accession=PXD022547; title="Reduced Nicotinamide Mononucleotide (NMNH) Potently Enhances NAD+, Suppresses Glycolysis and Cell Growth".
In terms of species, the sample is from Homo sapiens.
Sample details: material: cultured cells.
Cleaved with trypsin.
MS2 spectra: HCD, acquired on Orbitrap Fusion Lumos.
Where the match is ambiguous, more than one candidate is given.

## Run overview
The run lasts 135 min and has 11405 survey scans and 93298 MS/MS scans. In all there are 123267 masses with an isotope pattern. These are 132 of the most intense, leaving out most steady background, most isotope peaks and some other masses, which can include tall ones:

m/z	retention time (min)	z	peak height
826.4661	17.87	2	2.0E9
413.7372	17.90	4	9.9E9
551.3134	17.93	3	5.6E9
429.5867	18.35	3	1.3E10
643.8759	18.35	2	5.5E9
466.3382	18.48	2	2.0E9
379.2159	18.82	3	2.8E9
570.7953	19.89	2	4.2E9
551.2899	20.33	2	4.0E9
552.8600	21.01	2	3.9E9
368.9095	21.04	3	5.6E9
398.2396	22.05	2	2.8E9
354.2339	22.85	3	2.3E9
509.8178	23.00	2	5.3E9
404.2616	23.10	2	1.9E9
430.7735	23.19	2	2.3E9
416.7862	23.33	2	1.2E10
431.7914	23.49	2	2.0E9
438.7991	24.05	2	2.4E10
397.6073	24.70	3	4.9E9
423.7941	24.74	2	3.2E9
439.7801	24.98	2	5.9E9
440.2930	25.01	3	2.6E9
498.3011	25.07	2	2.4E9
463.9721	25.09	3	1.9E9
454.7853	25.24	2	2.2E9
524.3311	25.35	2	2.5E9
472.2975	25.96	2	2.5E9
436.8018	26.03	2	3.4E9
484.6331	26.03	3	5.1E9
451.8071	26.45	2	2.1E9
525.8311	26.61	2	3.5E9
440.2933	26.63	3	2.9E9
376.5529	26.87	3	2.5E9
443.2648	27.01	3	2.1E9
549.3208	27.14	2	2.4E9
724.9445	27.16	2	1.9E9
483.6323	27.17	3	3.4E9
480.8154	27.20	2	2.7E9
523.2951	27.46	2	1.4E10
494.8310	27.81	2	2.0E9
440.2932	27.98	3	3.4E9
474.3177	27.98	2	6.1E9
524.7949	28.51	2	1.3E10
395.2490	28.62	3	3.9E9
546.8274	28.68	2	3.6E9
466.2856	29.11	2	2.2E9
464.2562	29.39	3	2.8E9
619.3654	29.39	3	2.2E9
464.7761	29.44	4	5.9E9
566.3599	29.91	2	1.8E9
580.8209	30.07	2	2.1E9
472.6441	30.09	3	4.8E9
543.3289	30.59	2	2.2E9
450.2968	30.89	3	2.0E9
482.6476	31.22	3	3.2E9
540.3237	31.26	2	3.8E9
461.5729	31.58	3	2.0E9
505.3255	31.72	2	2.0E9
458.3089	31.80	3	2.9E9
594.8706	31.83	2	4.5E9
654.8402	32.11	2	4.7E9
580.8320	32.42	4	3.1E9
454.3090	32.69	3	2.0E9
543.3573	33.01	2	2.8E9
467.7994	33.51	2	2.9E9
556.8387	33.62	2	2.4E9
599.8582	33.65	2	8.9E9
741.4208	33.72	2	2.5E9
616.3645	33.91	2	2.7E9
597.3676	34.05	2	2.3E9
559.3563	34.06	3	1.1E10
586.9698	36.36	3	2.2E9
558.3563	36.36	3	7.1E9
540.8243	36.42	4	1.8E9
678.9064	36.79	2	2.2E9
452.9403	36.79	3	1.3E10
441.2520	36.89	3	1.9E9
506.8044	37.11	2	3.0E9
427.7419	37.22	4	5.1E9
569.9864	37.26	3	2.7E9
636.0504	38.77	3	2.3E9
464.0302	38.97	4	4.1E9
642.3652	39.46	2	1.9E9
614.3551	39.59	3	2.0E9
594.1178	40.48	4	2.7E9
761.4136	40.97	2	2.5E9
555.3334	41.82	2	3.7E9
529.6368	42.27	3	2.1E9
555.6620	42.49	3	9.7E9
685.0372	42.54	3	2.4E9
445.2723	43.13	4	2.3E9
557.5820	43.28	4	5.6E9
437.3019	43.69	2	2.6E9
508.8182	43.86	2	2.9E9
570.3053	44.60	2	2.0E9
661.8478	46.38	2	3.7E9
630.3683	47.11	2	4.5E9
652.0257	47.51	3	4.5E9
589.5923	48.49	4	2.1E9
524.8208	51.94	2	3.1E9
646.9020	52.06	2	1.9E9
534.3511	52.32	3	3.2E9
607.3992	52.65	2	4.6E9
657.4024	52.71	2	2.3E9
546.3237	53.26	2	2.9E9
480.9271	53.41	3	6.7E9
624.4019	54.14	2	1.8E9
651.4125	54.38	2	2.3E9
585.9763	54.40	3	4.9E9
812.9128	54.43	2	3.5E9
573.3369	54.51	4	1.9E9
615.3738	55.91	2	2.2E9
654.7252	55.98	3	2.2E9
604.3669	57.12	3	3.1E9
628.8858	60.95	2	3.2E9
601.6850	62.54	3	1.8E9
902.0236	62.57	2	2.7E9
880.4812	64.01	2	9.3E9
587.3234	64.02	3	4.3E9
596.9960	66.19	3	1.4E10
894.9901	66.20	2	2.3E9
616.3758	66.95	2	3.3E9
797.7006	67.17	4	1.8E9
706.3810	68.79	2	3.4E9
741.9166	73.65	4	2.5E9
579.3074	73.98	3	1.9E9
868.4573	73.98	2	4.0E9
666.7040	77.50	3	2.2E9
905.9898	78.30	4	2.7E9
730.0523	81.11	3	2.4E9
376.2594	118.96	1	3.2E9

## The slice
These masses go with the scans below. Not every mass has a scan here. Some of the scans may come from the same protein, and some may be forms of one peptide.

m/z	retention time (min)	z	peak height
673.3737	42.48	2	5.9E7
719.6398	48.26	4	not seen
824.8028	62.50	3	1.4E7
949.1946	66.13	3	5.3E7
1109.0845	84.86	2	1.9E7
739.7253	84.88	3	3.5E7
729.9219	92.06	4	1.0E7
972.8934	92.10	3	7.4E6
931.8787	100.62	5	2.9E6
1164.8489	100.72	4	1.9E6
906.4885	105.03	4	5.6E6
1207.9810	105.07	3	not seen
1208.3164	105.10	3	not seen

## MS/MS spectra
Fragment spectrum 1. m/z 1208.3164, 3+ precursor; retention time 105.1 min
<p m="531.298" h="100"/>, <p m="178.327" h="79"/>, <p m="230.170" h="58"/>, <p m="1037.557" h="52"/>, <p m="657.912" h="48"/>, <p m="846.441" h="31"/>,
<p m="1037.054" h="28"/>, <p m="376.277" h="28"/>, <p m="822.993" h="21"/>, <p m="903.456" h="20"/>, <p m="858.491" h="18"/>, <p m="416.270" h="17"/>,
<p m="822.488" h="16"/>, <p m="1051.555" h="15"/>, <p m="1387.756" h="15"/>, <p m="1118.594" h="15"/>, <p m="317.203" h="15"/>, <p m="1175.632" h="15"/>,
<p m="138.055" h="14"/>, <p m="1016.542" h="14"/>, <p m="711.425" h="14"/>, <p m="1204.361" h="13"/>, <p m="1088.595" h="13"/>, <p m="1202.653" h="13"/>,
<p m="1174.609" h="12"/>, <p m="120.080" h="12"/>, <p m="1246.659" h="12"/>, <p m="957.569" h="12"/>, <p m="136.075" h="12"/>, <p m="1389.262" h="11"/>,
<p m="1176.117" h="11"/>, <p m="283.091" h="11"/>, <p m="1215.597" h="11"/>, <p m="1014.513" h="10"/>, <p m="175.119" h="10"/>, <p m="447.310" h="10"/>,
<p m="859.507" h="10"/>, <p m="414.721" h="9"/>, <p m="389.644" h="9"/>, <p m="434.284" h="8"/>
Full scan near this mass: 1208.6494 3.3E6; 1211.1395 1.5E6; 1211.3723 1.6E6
Assignment: [TMT6plex]-SVN[Deamidated]SLDGLASVLYPGC[Carbamidomethyl]DTLDK[TMT6plex]VFTYAK[TMT6plex] via the M+1 peak 90%
Protein: Fatty acid CoA ligase Acsl3 (ACSL3, O95573)
Marked peaks:
| m/z | ion |
|---|---|
| 531.298 | b3 |
| 230.170 | whole tag |
| 1037.557 | y14^2+ M+1 |
| 657.912 | y7^2+ |
| 846.441 | b6 |
| 1037.054 | y14^2+ |
| 376.277 | y1 |
| 822.993 | y10^2+ M+1 |
| 903.456 | b7 |
| 858.491 | y5 |
| 416.270 | b2 |
| 822.488 | y10^2+ |
| 1118.594 | y15^2+ |
| 317.203 | b1 |
| 1016.542 | b8 |
| 711.425 | y4 |
| 1174.609 | b10 |
| 120.080 | F immonium |
| 957.569 | y6 |
| 136.075 | Y immonium |
| 447.310 | y2 |

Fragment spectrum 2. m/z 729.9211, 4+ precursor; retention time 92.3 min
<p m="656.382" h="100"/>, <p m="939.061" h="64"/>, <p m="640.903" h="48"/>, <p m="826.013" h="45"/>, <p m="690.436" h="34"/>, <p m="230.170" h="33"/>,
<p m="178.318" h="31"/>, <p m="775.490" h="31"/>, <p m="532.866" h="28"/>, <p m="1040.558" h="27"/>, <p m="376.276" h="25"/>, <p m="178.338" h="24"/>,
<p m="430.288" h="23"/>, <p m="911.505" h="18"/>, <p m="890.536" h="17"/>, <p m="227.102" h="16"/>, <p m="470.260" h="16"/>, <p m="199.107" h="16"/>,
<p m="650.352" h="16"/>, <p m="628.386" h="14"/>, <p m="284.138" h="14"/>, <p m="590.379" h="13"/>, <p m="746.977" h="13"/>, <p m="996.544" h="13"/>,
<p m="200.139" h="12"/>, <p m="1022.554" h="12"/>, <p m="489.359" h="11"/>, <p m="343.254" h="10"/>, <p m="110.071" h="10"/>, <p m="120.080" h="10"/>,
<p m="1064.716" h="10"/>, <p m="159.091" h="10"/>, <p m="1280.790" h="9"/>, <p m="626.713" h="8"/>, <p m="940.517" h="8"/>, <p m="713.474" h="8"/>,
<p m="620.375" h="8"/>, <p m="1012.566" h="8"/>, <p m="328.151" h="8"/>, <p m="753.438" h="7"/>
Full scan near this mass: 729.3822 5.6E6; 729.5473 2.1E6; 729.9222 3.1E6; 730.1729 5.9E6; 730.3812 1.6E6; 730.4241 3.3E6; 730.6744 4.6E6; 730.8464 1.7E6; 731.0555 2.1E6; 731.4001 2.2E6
Assignment: [TMT6plex]-LSPEPWTPETGLVTDAFK[TMT6plex]LK[TMT6plex] 99%
Protein: Fatty acid CoA ligase Acsl3 (ACSL3, O95573) (or a close relative)
Marked peaks:
| m/z | ion |
|---|---|
| 656.382 | b4 |
| 939.061 | y13^2+ |
| 640.903 | y7^2+ |
| 826.013 | y11^2+ |
| 690.436 | y8^2+ |
| 230.170 | whole tag |
| 775.490 | y10^2+ |
| 532.866 | y5^2+ |
| 1040.558 | b7 |
| 376.276 | y1 |
| 430.288 | b2 |
| 890.536 | y12^2+ |
| 227.102 | PE internal |
| 199.107 | TP internal |
| 628.386 | a4 |
| 284.138 | PW internal |
| 590.379 | y6^2+ |
| 746.977 | y9^2+ |
| 1022.554 | b7-H2O |
| 489.359 | y2 |
| 343.254 | b1 |
| 120.080 | F immonium |
| 1064.716 | y5 |
| 159.091 | W immonium |
| 1280.790 | y7 |
| 1012.566 | a7 |
| 328.151 | TPE internal |
| 753.438 | b5 |

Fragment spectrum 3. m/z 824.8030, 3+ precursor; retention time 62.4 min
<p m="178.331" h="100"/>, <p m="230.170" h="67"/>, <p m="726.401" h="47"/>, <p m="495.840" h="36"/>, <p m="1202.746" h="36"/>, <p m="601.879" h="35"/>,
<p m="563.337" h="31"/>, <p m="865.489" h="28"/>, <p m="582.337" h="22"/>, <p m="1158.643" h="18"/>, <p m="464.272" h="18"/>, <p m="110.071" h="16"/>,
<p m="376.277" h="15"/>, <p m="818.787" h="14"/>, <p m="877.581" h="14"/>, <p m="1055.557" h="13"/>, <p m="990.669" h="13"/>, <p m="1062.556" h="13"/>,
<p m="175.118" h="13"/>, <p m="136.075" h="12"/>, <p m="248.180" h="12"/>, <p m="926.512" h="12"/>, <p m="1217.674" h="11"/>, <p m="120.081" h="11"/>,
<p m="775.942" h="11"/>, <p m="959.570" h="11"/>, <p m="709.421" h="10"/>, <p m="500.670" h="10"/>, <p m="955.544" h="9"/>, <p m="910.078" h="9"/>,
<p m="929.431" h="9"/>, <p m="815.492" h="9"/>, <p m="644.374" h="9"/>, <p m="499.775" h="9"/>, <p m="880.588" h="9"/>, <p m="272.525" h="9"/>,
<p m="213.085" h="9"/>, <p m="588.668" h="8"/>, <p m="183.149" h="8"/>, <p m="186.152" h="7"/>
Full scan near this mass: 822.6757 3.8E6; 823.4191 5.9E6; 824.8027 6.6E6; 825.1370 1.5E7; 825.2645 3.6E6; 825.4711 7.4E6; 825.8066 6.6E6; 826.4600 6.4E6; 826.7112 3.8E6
Assignment: [TMT6plex]-FSVYVTESQPDLSGK[TMT6plex]K[TMT6plex] 99%
Protein: Translation initiation factor eIF2B subunit alpha (EIF2B1, Q14232)
Marked peaks:
| m/z | ion |
|---|---|
| 230.170 | whole tag |
| 726.401 | b4 |
| 495.840 | y5^2+ |
| 1202.746 | y7 |
| 601.879 | y7^2+ |
| 563.337 | b3 |
| 865.489 | y12-NH3^2+ |
| 464.272 | b2 |
| 376.277 | y1 |
| 818.787 | prec-H2O^3+ |
| 877.581 | y4 |
| 1055.557 | b7 |
| 990.669 | y5 |
| 136.075 | Y immonium |
| 926.512 | b6 |
| 120.081 | F immonium |
| 709.421 | y9^2+ |
| 955.544 | y13^2+ |
| 213.085 | PD internal |

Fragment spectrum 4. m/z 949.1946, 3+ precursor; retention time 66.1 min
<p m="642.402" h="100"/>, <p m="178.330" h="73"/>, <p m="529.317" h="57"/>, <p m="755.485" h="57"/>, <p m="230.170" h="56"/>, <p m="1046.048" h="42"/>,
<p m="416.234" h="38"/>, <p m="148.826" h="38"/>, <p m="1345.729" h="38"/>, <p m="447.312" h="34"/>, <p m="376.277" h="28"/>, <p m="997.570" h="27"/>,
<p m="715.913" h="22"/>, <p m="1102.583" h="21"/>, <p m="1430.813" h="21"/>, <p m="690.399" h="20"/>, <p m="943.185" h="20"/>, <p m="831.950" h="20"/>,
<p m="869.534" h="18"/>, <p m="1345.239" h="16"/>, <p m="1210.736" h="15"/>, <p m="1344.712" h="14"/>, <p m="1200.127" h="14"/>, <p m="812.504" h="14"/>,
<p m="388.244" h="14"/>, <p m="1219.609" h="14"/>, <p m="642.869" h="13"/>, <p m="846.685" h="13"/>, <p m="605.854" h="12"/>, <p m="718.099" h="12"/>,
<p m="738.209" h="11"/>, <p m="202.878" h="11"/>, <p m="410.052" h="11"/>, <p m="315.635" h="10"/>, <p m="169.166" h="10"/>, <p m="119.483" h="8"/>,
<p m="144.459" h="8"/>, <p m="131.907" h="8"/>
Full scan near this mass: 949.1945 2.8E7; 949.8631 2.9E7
Assignment: [TMT6plex]-GEILIGGQSVTMGYYK[TMT6plex]NEAK[TMT6plex] 99%
Protein: Fatty acid CoA ligase Acsl3 (ACSL3, O95573)
Marked peaks:
| m/z | ion |
|---|---|
| 642.402 | b4 |
| 529.317 | b3 |
| 755.485 | b5 |
| 230.170 | whole tag |
| 1046.048 | y15^2+ |
| 416.234 | b2 |
| 447.312 | y2 |
| 376.277 | y1 |
| 997.570 | b8 |
| 715.913 | y8^2+ |
| 1102.583 | y16^2+ |
| 1430.813 | y8 |
| 690.399 | y4 |
| 943.185 | prec-H2O^3+ |
| 831.950 | y10^2+ |
| 869.534 | b7 |
| 1210.736 | y6 |
| 1200.127 | b18^2+ |
| 812.504 | b6 |
| 388.244 | a2 |
| 605.854 | y6^2+ |

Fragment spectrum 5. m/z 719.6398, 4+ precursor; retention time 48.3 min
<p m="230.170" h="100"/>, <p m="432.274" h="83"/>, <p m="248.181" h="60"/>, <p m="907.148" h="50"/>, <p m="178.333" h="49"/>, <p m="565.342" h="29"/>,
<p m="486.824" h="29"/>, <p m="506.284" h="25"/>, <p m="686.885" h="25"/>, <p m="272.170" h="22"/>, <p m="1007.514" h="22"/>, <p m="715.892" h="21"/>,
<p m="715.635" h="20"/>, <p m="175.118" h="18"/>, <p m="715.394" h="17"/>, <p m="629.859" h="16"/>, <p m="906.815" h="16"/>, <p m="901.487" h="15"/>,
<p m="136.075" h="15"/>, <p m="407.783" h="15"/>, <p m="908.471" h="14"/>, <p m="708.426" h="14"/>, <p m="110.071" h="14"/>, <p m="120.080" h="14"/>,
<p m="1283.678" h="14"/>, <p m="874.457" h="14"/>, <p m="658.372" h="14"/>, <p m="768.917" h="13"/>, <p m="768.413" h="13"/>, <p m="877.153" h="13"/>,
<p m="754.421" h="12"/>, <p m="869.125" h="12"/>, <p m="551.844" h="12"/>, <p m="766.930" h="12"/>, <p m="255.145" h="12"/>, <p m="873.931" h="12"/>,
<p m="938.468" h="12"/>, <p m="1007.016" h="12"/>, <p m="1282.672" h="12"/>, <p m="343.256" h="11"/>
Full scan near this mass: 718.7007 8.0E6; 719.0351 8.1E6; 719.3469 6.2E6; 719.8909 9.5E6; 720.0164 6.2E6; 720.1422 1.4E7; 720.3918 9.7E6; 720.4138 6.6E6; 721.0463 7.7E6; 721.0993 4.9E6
Assignment: [TMT6plex]-LK[TMT6plex]NWEEGGYFNTDK[TMT6plex]PHPR 99%
Protein: Fatty acid CoA ligase Acsl3 (ACSL3, O95573)
Marked peaks:
| m/z | ion |
|---|---|
| 230.170 | whole tag |
| 432.274 | y5^2+ |
| 565.342 | b5^2+ |
| 506.284 | y4 |
| 686.885 | b8^2+ |
| 272.170 | y2 |
| 1007.514 | b13^2+ M+1 |
| 175.118 | y1 |
| 715.394 | prec-NH3^4+ |
| 629.859 | b6^2+ |
| 136.075 | Y immonium |
| 407.783 | b3^2+ |
| 110.071 | H immonium |
| 120.080 | F immonium |
| 658.372 | b7^2+ |
| 768.917 | b9^2+ M+1 |
| 768.413 | b9^2+ |
| 255.145 | y2-NH3 |
| 873.931 | y13^2+ |
| 938.468 | y14^2+ |
| 1007.016 | b13^2+ |
| 343.256 | b1 |

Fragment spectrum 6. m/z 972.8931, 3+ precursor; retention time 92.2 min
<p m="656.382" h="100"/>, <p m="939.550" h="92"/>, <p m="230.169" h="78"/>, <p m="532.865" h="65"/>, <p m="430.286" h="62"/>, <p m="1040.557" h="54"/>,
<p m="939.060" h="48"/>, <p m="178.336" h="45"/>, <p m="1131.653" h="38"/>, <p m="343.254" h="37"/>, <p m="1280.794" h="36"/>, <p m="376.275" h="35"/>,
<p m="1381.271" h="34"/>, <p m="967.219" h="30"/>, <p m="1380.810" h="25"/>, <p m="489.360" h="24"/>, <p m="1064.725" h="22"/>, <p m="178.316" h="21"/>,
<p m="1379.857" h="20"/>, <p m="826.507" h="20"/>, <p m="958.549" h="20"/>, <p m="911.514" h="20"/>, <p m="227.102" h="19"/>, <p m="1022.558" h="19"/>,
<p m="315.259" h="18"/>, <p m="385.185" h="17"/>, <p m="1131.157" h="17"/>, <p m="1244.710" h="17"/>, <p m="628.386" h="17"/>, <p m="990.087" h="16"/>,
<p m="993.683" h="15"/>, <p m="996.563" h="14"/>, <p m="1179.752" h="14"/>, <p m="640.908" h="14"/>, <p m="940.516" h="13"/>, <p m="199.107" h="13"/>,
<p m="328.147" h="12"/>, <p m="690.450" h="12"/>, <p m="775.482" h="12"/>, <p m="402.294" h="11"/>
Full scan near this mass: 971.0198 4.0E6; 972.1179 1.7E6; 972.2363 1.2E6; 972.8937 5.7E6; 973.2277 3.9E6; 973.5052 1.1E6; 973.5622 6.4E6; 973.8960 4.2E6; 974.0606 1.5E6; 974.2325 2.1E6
The same neutral mass as scan 2, in a different charge state and at about the same time. Shared peaks include scan 2's y1, y2, y5, y5^2+, y7, y7^2+, y10^2+ and y13^2+.
Assignment: [TMT6plex]-LSPEPWTPETGLVTDAFK[TMT6plex]LK[TMT6plex] 99%
Protein: Fatty acid CoA ligase Acsl3 (ACSL3, O95573) (or a close relative)
Marked peaks:
| m/z | ion |
|---|---|
| 656.382 | b4 |
| 230.169 | whole tag |
| 532.865 | y5^2+ |
| 430.286 | b2 |
| 1040.557 | b7 |
| 939.060 | y13^2+ |
| 1131.653 | y16^2+ M+1 |
| 343.254 | b1 |
| 1280.794 | y7 |
| 376.275 | y1 |
| 967.219 | prec-NH3^3+ |
| 489.360 | y2 |
| 1064.725 | y5 |
| 1379.857 | y8 |
| 227.102 | PE internal |
| 1022.558 | b7-H2O |
| 315.259 | a1 |
| 385.185 | PWT internal |
| 1131.157 | y16^2+ |
| 628.386 | a4 |
| 993.683 | y4 |
| 1179.752 | y6 |
| 640.908 | y7^2+ |
| 199.107 | TP internal |
| 328.147 | TPE internal |
| 775.482 | y10^2+ |
| 402.294 | a2 |

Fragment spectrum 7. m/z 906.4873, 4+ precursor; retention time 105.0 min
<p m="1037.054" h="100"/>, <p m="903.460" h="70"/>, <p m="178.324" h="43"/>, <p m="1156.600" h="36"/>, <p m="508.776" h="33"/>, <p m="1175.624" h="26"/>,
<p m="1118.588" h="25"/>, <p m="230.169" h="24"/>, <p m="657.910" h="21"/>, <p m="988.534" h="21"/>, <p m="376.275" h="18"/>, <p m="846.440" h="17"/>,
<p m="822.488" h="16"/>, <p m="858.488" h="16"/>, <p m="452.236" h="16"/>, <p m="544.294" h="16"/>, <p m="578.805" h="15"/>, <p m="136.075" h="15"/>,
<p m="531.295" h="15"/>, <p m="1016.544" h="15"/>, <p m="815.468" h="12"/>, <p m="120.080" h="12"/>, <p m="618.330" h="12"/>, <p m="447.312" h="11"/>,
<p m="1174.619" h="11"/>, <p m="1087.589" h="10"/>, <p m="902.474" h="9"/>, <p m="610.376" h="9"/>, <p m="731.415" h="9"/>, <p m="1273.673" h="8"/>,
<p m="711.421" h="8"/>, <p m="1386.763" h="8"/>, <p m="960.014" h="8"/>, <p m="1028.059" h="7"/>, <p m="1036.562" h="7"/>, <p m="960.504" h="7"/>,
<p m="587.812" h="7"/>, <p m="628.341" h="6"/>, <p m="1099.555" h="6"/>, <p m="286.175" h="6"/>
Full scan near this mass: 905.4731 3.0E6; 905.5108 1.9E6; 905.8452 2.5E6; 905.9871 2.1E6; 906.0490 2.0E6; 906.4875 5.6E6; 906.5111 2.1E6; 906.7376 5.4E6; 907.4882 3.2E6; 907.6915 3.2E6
Assignment: [TMT6plex]-SVN[Deamidated]SLDGLASVLYPGC[Carbamidomethyl]DTLDK[TMT6plex]VFTYAK[TMT6plex] via the M+1 peak 90%
Protein: Fatty acid CoA ligase Acsl3 (ACSL3, O95573)
Marked peaks:
| m/z | ion |
|---|---|
| 1037.054 | y14^2+ |
| 903.460 | b7 |
| 1156.600 | b10-H2O |
| 1175.624 | b10 M+1 |
| 1118.588 | y15^2+ |
| 230.169 | whole tag |
| 657.910 | y7^2+ |
| 988.534 | y13^2+ |
| 376.275 | y1 |
| 846.440 | b6 |
| 822.488 | y10^2+ |
| 858.488 | y5 |
| 136.075 | Y immonium |
| 531.295 | b3 |
| 1016.544 | b8 |
| 120.080 | F immonium |
| 618.330 | b4 |
| 447.312 | y2 |
| 1174.619 | b10 |
| 1087.589 | b9 |
| 610.376 | y3 |
| 731.415 | b5 |
| 1273.673 | b11 |
| 711.421 | y4 |
| 1386.763 | b12 |
| 960.014 | y12^2+ |
| 1028.059 | y14-H2O^2+ |

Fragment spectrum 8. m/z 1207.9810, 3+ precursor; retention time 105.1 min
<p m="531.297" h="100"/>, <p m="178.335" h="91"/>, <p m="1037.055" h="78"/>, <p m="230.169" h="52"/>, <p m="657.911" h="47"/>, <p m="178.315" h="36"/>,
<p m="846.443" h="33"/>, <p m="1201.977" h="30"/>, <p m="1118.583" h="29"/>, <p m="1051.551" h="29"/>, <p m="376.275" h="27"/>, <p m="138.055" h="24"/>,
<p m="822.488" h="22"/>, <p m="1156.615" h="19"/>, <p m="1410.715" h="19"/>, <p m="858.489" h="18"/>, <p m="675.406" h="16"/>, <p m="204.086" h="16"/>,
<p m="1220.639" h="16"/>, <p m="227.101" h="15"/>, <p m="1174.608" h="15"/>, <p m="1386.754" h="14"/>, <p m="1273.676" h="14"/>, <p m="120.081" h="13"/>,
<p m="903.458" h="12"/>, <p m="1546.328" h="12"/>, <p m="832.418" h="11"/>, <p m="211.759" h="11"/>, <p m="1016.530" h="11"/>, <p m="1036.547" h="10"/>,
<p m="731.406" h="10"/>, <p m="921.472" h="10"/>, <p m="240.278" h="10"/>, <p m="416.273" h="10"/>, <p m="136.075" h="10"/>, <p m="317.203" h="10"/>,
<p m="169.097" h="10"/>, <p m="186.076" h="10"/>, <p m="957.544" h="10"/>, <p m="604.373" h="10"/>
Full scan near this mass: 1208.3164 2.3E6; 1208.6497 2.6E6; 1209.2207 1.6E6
Assignment: [TMT6plex]-SVN[Deamidated]SLDGLASVLYPGC[Carbamidomethyl]DTLDK[TMT6plex]VFTYAK[TMT6plex] 99%
Protein: Fatty acid CoA ligase Acsl3 (ACSL3, O95573)
Marked peaks:
| m/z | ion |
|---|---|
| 531.297 | b3 |
| 1037.055 | y14^2+ |
| 230.169 | whole tag |
| 657.911 | y7^2+ |
| 846.443 | b6 |
| 1201.977 | prec-H2O^3+ |
| 1118.583 | y15^2+ |
| 376.275 | y1 |
| 822.488 | y10^2+ |
| 1156.615 | b10-H2O |
| 858.489 | y5 |
| 1174.608 | b10 |
| 1386.754 | b12 |
| 1273.676 | b11 |
| 120.081 | F immonium |
| 903.458 | b7 |
| 1546.328 | y24^2+ |
| 1016.530 | b8 |
| 731.406 | b5 |
| 416.273 | b2 |
| 136.075 | Y immonium |
| 317.203 | b1 |
| 957.544 | y6 |

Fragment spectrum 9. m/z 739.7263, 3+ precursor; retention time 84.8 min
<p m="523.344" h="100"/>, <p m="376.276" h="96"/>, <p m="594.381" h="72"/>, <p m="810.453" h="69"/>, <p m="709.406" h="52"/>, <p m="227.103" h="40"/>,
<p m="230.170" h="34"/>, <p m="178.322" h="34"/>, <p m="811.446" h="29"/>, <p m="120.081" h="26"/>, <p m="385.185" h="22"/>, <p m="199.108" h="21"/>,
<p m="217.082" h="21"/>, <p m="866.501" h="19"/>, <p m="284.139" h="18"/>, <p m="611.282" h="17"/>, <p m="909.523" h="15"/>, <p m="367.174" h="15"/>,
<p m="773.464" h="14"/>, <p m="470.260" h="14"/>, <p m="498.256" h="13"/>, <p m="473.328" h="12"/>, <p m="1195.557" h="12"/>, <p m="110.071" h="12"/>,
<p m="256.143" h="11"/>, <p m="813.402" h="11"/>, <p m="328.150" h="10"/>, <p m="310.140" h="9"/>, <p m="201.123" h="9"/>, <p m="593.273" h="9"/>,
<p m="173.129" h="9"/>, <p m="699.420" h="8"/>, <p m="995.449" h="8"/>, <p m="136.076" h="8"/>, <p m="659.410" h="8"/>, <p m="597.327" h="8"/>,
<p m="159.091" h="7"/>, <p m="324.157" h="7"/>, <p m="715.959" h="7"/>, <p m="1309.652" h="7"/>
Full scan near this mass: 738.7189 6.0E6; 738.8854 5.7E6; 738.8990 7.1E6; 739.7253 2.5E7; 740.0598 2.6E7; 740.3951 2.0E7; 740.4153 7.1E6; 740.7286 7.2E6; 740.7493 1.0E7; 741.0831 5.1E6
Assignment: LSPEPWTPETGLVTDAFK[TMT6plex] 90%
Protein: Fatty acid CoA ligase Acsl3 (ACSL3, O95573) (or a close relative)
Marked peaks:
| m/z | ion |
|---|---|
| 523.344 | y2 |
| 376.276 | y1 |
| 594.381 | y3 |
| 810.453 | y5 |
| 709.406 | y4 |
| 227.103 | PE internal |
| 230.170 | whole tag |
| 120.081 | F immonium |
| 385.185 | PWT internal |
| 199.108 | TP internal |
| 217.082 | TD internal |
| 284.139 | PW internal |
| 611.282 | PEPWT internal |
| 909.523 | y6 |
| 367.174 | PWT-H2O internal |
| 498.256 | PETGL internal |
| 1195.557 | b11 |
| 256.143 | PW-CO internal |
| 328.150 | TPE internal |
| 310.140 | TPE-H2O internal |
| 201.123 | b2 |
| 173.129 | a2 |
| 597.327 | PETGLV internal |
| 159.091 | W immonium |
| 324.157 | PEP internal |

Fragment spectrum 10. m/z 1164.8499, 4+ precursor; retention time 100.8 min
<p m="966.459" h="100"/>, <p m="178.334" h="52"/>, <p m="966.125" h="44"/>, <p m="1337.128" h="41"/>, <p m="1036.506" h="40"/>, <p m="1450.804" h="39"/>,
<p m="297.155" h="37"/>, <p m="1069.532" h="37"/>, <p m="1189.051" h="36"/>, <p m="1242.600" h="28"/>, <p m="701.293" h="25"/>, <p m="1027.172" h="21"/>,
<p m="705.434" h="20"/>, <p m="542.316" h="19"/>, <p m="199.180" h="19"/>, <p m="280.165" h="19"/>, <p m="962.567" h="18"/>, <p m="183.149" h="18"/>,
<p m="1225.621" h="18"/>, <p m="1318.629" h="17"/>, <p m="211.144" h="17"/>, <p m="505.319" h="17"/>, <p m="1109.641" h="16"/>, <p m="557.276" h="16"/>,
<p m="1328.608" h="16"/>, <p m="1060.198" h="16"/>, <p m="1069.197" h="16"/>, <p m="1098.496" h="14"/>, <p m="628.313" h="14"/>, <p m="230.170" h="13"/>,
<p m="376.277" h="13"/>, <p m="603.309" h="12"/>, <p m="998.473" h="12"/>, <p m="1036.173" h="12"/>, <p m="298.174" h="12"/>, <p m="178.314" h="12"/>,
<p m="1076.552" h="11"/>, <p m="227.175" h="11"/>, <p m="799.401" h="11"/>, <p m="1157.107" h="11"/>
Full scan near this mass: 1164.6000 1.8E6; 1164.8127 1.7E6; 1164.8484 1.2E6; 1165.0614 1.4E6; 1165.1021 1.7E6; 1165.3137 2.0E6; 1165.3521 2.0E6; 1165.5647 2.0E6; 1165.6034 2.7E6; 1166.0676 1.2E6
Assignment: [TMT6plex]-ASFPQGPIGGANRDISILQC[Carbamidomethyl]HGDC[Carbamidomethyl]DPLVPLMFGSLTVEK[TMT6plex] via the M+1 peak 40%; [TMT6plex]-ASFPQGPIGGAN[Deamidated]RDISILQC[Carbamidomethyl]HGDC[Carbamidomethyl]DPLVPLMFGSLTVEK[TMT6plex] 10%
Protein: Acyl-protein thioesterase 1 (LYPLA1, O75608), if the peptide is right
Marked peaks (first sequence):
| m/z | ion |
|---|---|
| 966.459 | b25^3+ M+1 |
| 966.125 | b25^3+ |
| 1036.506 | b27^3+ M+1 |
| 1450.804 | y11 |
| 1069.532 | b28^3+ M+1 |
| 705.434 | y4 |
| 962.567 | y7 |
| 505.319 | y2 |
| 1109.641 | y8 |
| 1069.197 | b28^3+ |
| 230.170 | whole tag |
| 376.277 | y1 |
| 998.473 | b26^3+ |
| 1036.173 | b27^3+ |

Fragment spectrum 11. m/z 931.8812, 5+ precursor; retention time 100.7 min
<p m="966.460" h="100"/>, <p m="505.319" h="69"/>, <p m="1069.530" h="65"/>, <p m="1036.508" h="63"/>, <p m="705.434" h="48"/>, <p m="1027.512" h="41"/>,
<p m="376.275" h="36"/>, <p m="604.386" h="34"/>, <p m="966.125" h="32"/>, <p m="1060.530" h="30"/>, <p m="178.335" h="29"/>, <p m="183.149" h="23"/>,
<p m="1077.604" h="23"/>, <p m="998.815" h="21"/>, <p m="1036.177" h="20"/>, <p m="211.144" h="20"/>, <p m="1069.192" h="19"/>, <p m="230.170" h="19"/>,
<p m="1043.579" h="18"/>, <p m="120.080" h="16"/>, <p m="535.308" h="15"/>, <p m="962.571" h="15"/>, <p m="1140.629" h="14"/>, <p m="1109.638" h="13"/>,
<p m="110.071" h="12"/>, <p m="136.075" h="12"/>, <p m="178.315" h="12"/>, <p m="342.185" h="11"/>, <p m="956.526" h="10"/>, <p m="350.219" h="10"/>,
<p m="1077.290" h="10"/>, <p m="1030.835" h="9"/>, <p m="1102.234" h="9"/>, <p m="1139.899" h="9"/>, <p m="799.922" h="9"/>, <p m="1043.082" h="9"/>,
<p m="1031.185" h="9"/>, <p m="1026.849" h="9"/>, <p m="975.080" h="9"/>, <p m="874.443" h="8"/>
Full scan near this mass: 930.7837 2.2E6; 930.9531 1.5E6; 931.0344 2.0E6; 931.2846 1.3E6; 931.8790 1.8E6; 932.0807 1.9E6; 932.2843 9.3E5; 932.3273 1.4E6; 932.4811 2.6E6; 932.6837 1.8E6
Assignment: [TMT6plex]-ASFPQGPIGGANRDISILQC[Carbamidomethyl]HGDC[Carbamidomethyl]DPLVPLMFGSLTVEK[TMT6plex] 90%
Protein: Acyl-protein thioesterase 1 (LYPLA1, O75608)
Marked peaks:
| m/z | ion |
|---|---|
| 966.460 | b25^3+ M+1 |
| 505.319 | y2 |
| 1069.530 | b28^3+ M+1 |
| 1036.508 | b27^3+ M+1 |
| 705.434 | y4 |
| 376.275 | y1 |
| 604.386 | y3 |
| 966.125 | b25^3+ |
| 1036.177 | b27^3+ |
| 1069.192 | b28^3+ |
| 230.170 | whole tag |
| 120.080 | F immonium |
| 535.308 | b3 |
| 962.571 | y7 |
| 1109.638 | y8 |
| 110.071 | H immonium |
| 342.185 | ANR internal |
| 874.443 | b23^3+ |

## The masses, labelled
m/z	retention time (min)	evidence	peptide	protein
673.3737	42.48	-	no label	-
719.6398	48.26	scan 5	[TMT6plex]-LK[TMT6plex]NWEEGGYFNTDK[TMT6plex]PHPR	ACSL3
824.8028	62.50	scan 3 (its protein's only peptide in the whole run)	[TMT6plex]-FSVYVTESQPDLSGK[TMT6plex]K[TMT6plex]	EIF2B1 (rests on one peptide)
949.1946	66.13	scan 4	[TMT6plex]-GEILIGGQSVTMGYYK[TMT6plex]NEAK[TMT6plex]	ACSL3
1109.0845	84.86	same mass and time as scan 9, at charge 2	LSPEPWTPETGLVTDAFK[TMT6plex]	ACSL3 (or a close relative)
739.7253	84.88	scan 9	LSPEPWTPETGLVTDAFK[TMT6plex]	ACSL3 (or a close relative)
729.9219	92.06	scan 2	[TMT6plex]-LSPEPWTPETGLVTDAFK[TMT6plex]LK[TMT6plex]	ACSL3 (or a close relative)
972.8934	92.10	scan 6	[TMT6plex]-LSPEPWTPETGLVTDAFK[TMT6plex]LK[TMT6plex]	ACSL3 (or a close relative)
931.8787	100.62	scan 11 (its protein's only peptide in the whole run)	[TMT6plex]-ASFPQGPIGGANRDISILQC[Carbamidomethyl]HGDC[Carbamidomethyl]DPLVPLMFGSLTVEK[TMT6plex]	LYPLA1 (rests on one peptide)
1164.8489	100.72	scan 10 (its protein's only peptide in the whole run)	[TMT6plex]-ASFPQGPIGGANRDISILQC[Carbamidomethyl]HGDC[Carbamidomethyl]DPLVPLMFGSLTVEK[TMT6plex] via the M+1 peak (only a guess)	LYPLA1, if the peptide is right (rests on one peptide)
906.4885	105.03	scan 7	[TMT6plex]-SVN[Deamidated]SLDGLASVLYPGC[Carbamidomethyl]DTLDK[TMT6plex]VFTYAK[TMT6plex] via the M+1 peak	ACSL3
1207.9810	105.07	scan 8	[TMT6plex]-SVN[Deamidated]SLDGLASVLYPGC[Carbamidomethyl]DTLDK[TMT6plex]VFTYAK[TMT6plex]	ACSL3
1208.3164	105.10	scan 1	[TMT6plex]-SVN[Deamidated]SLDGLASVLYPGC[Carbamidomethyl]DTLDK[TMT6plex]VFTYAK[TMT6plex] via the M+1 peak	ACSL3

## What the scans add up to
- Scans 1, 2, 4, 5, 6, 7, 8 and 9: 5 peptides of Fatty acid CoA ligase Acsl3 (ACSL3, O95573). These scans cover residues 70-96, 508-545 and 682-701 of its 720 residues. 2 of the peptides could also come from a close relative.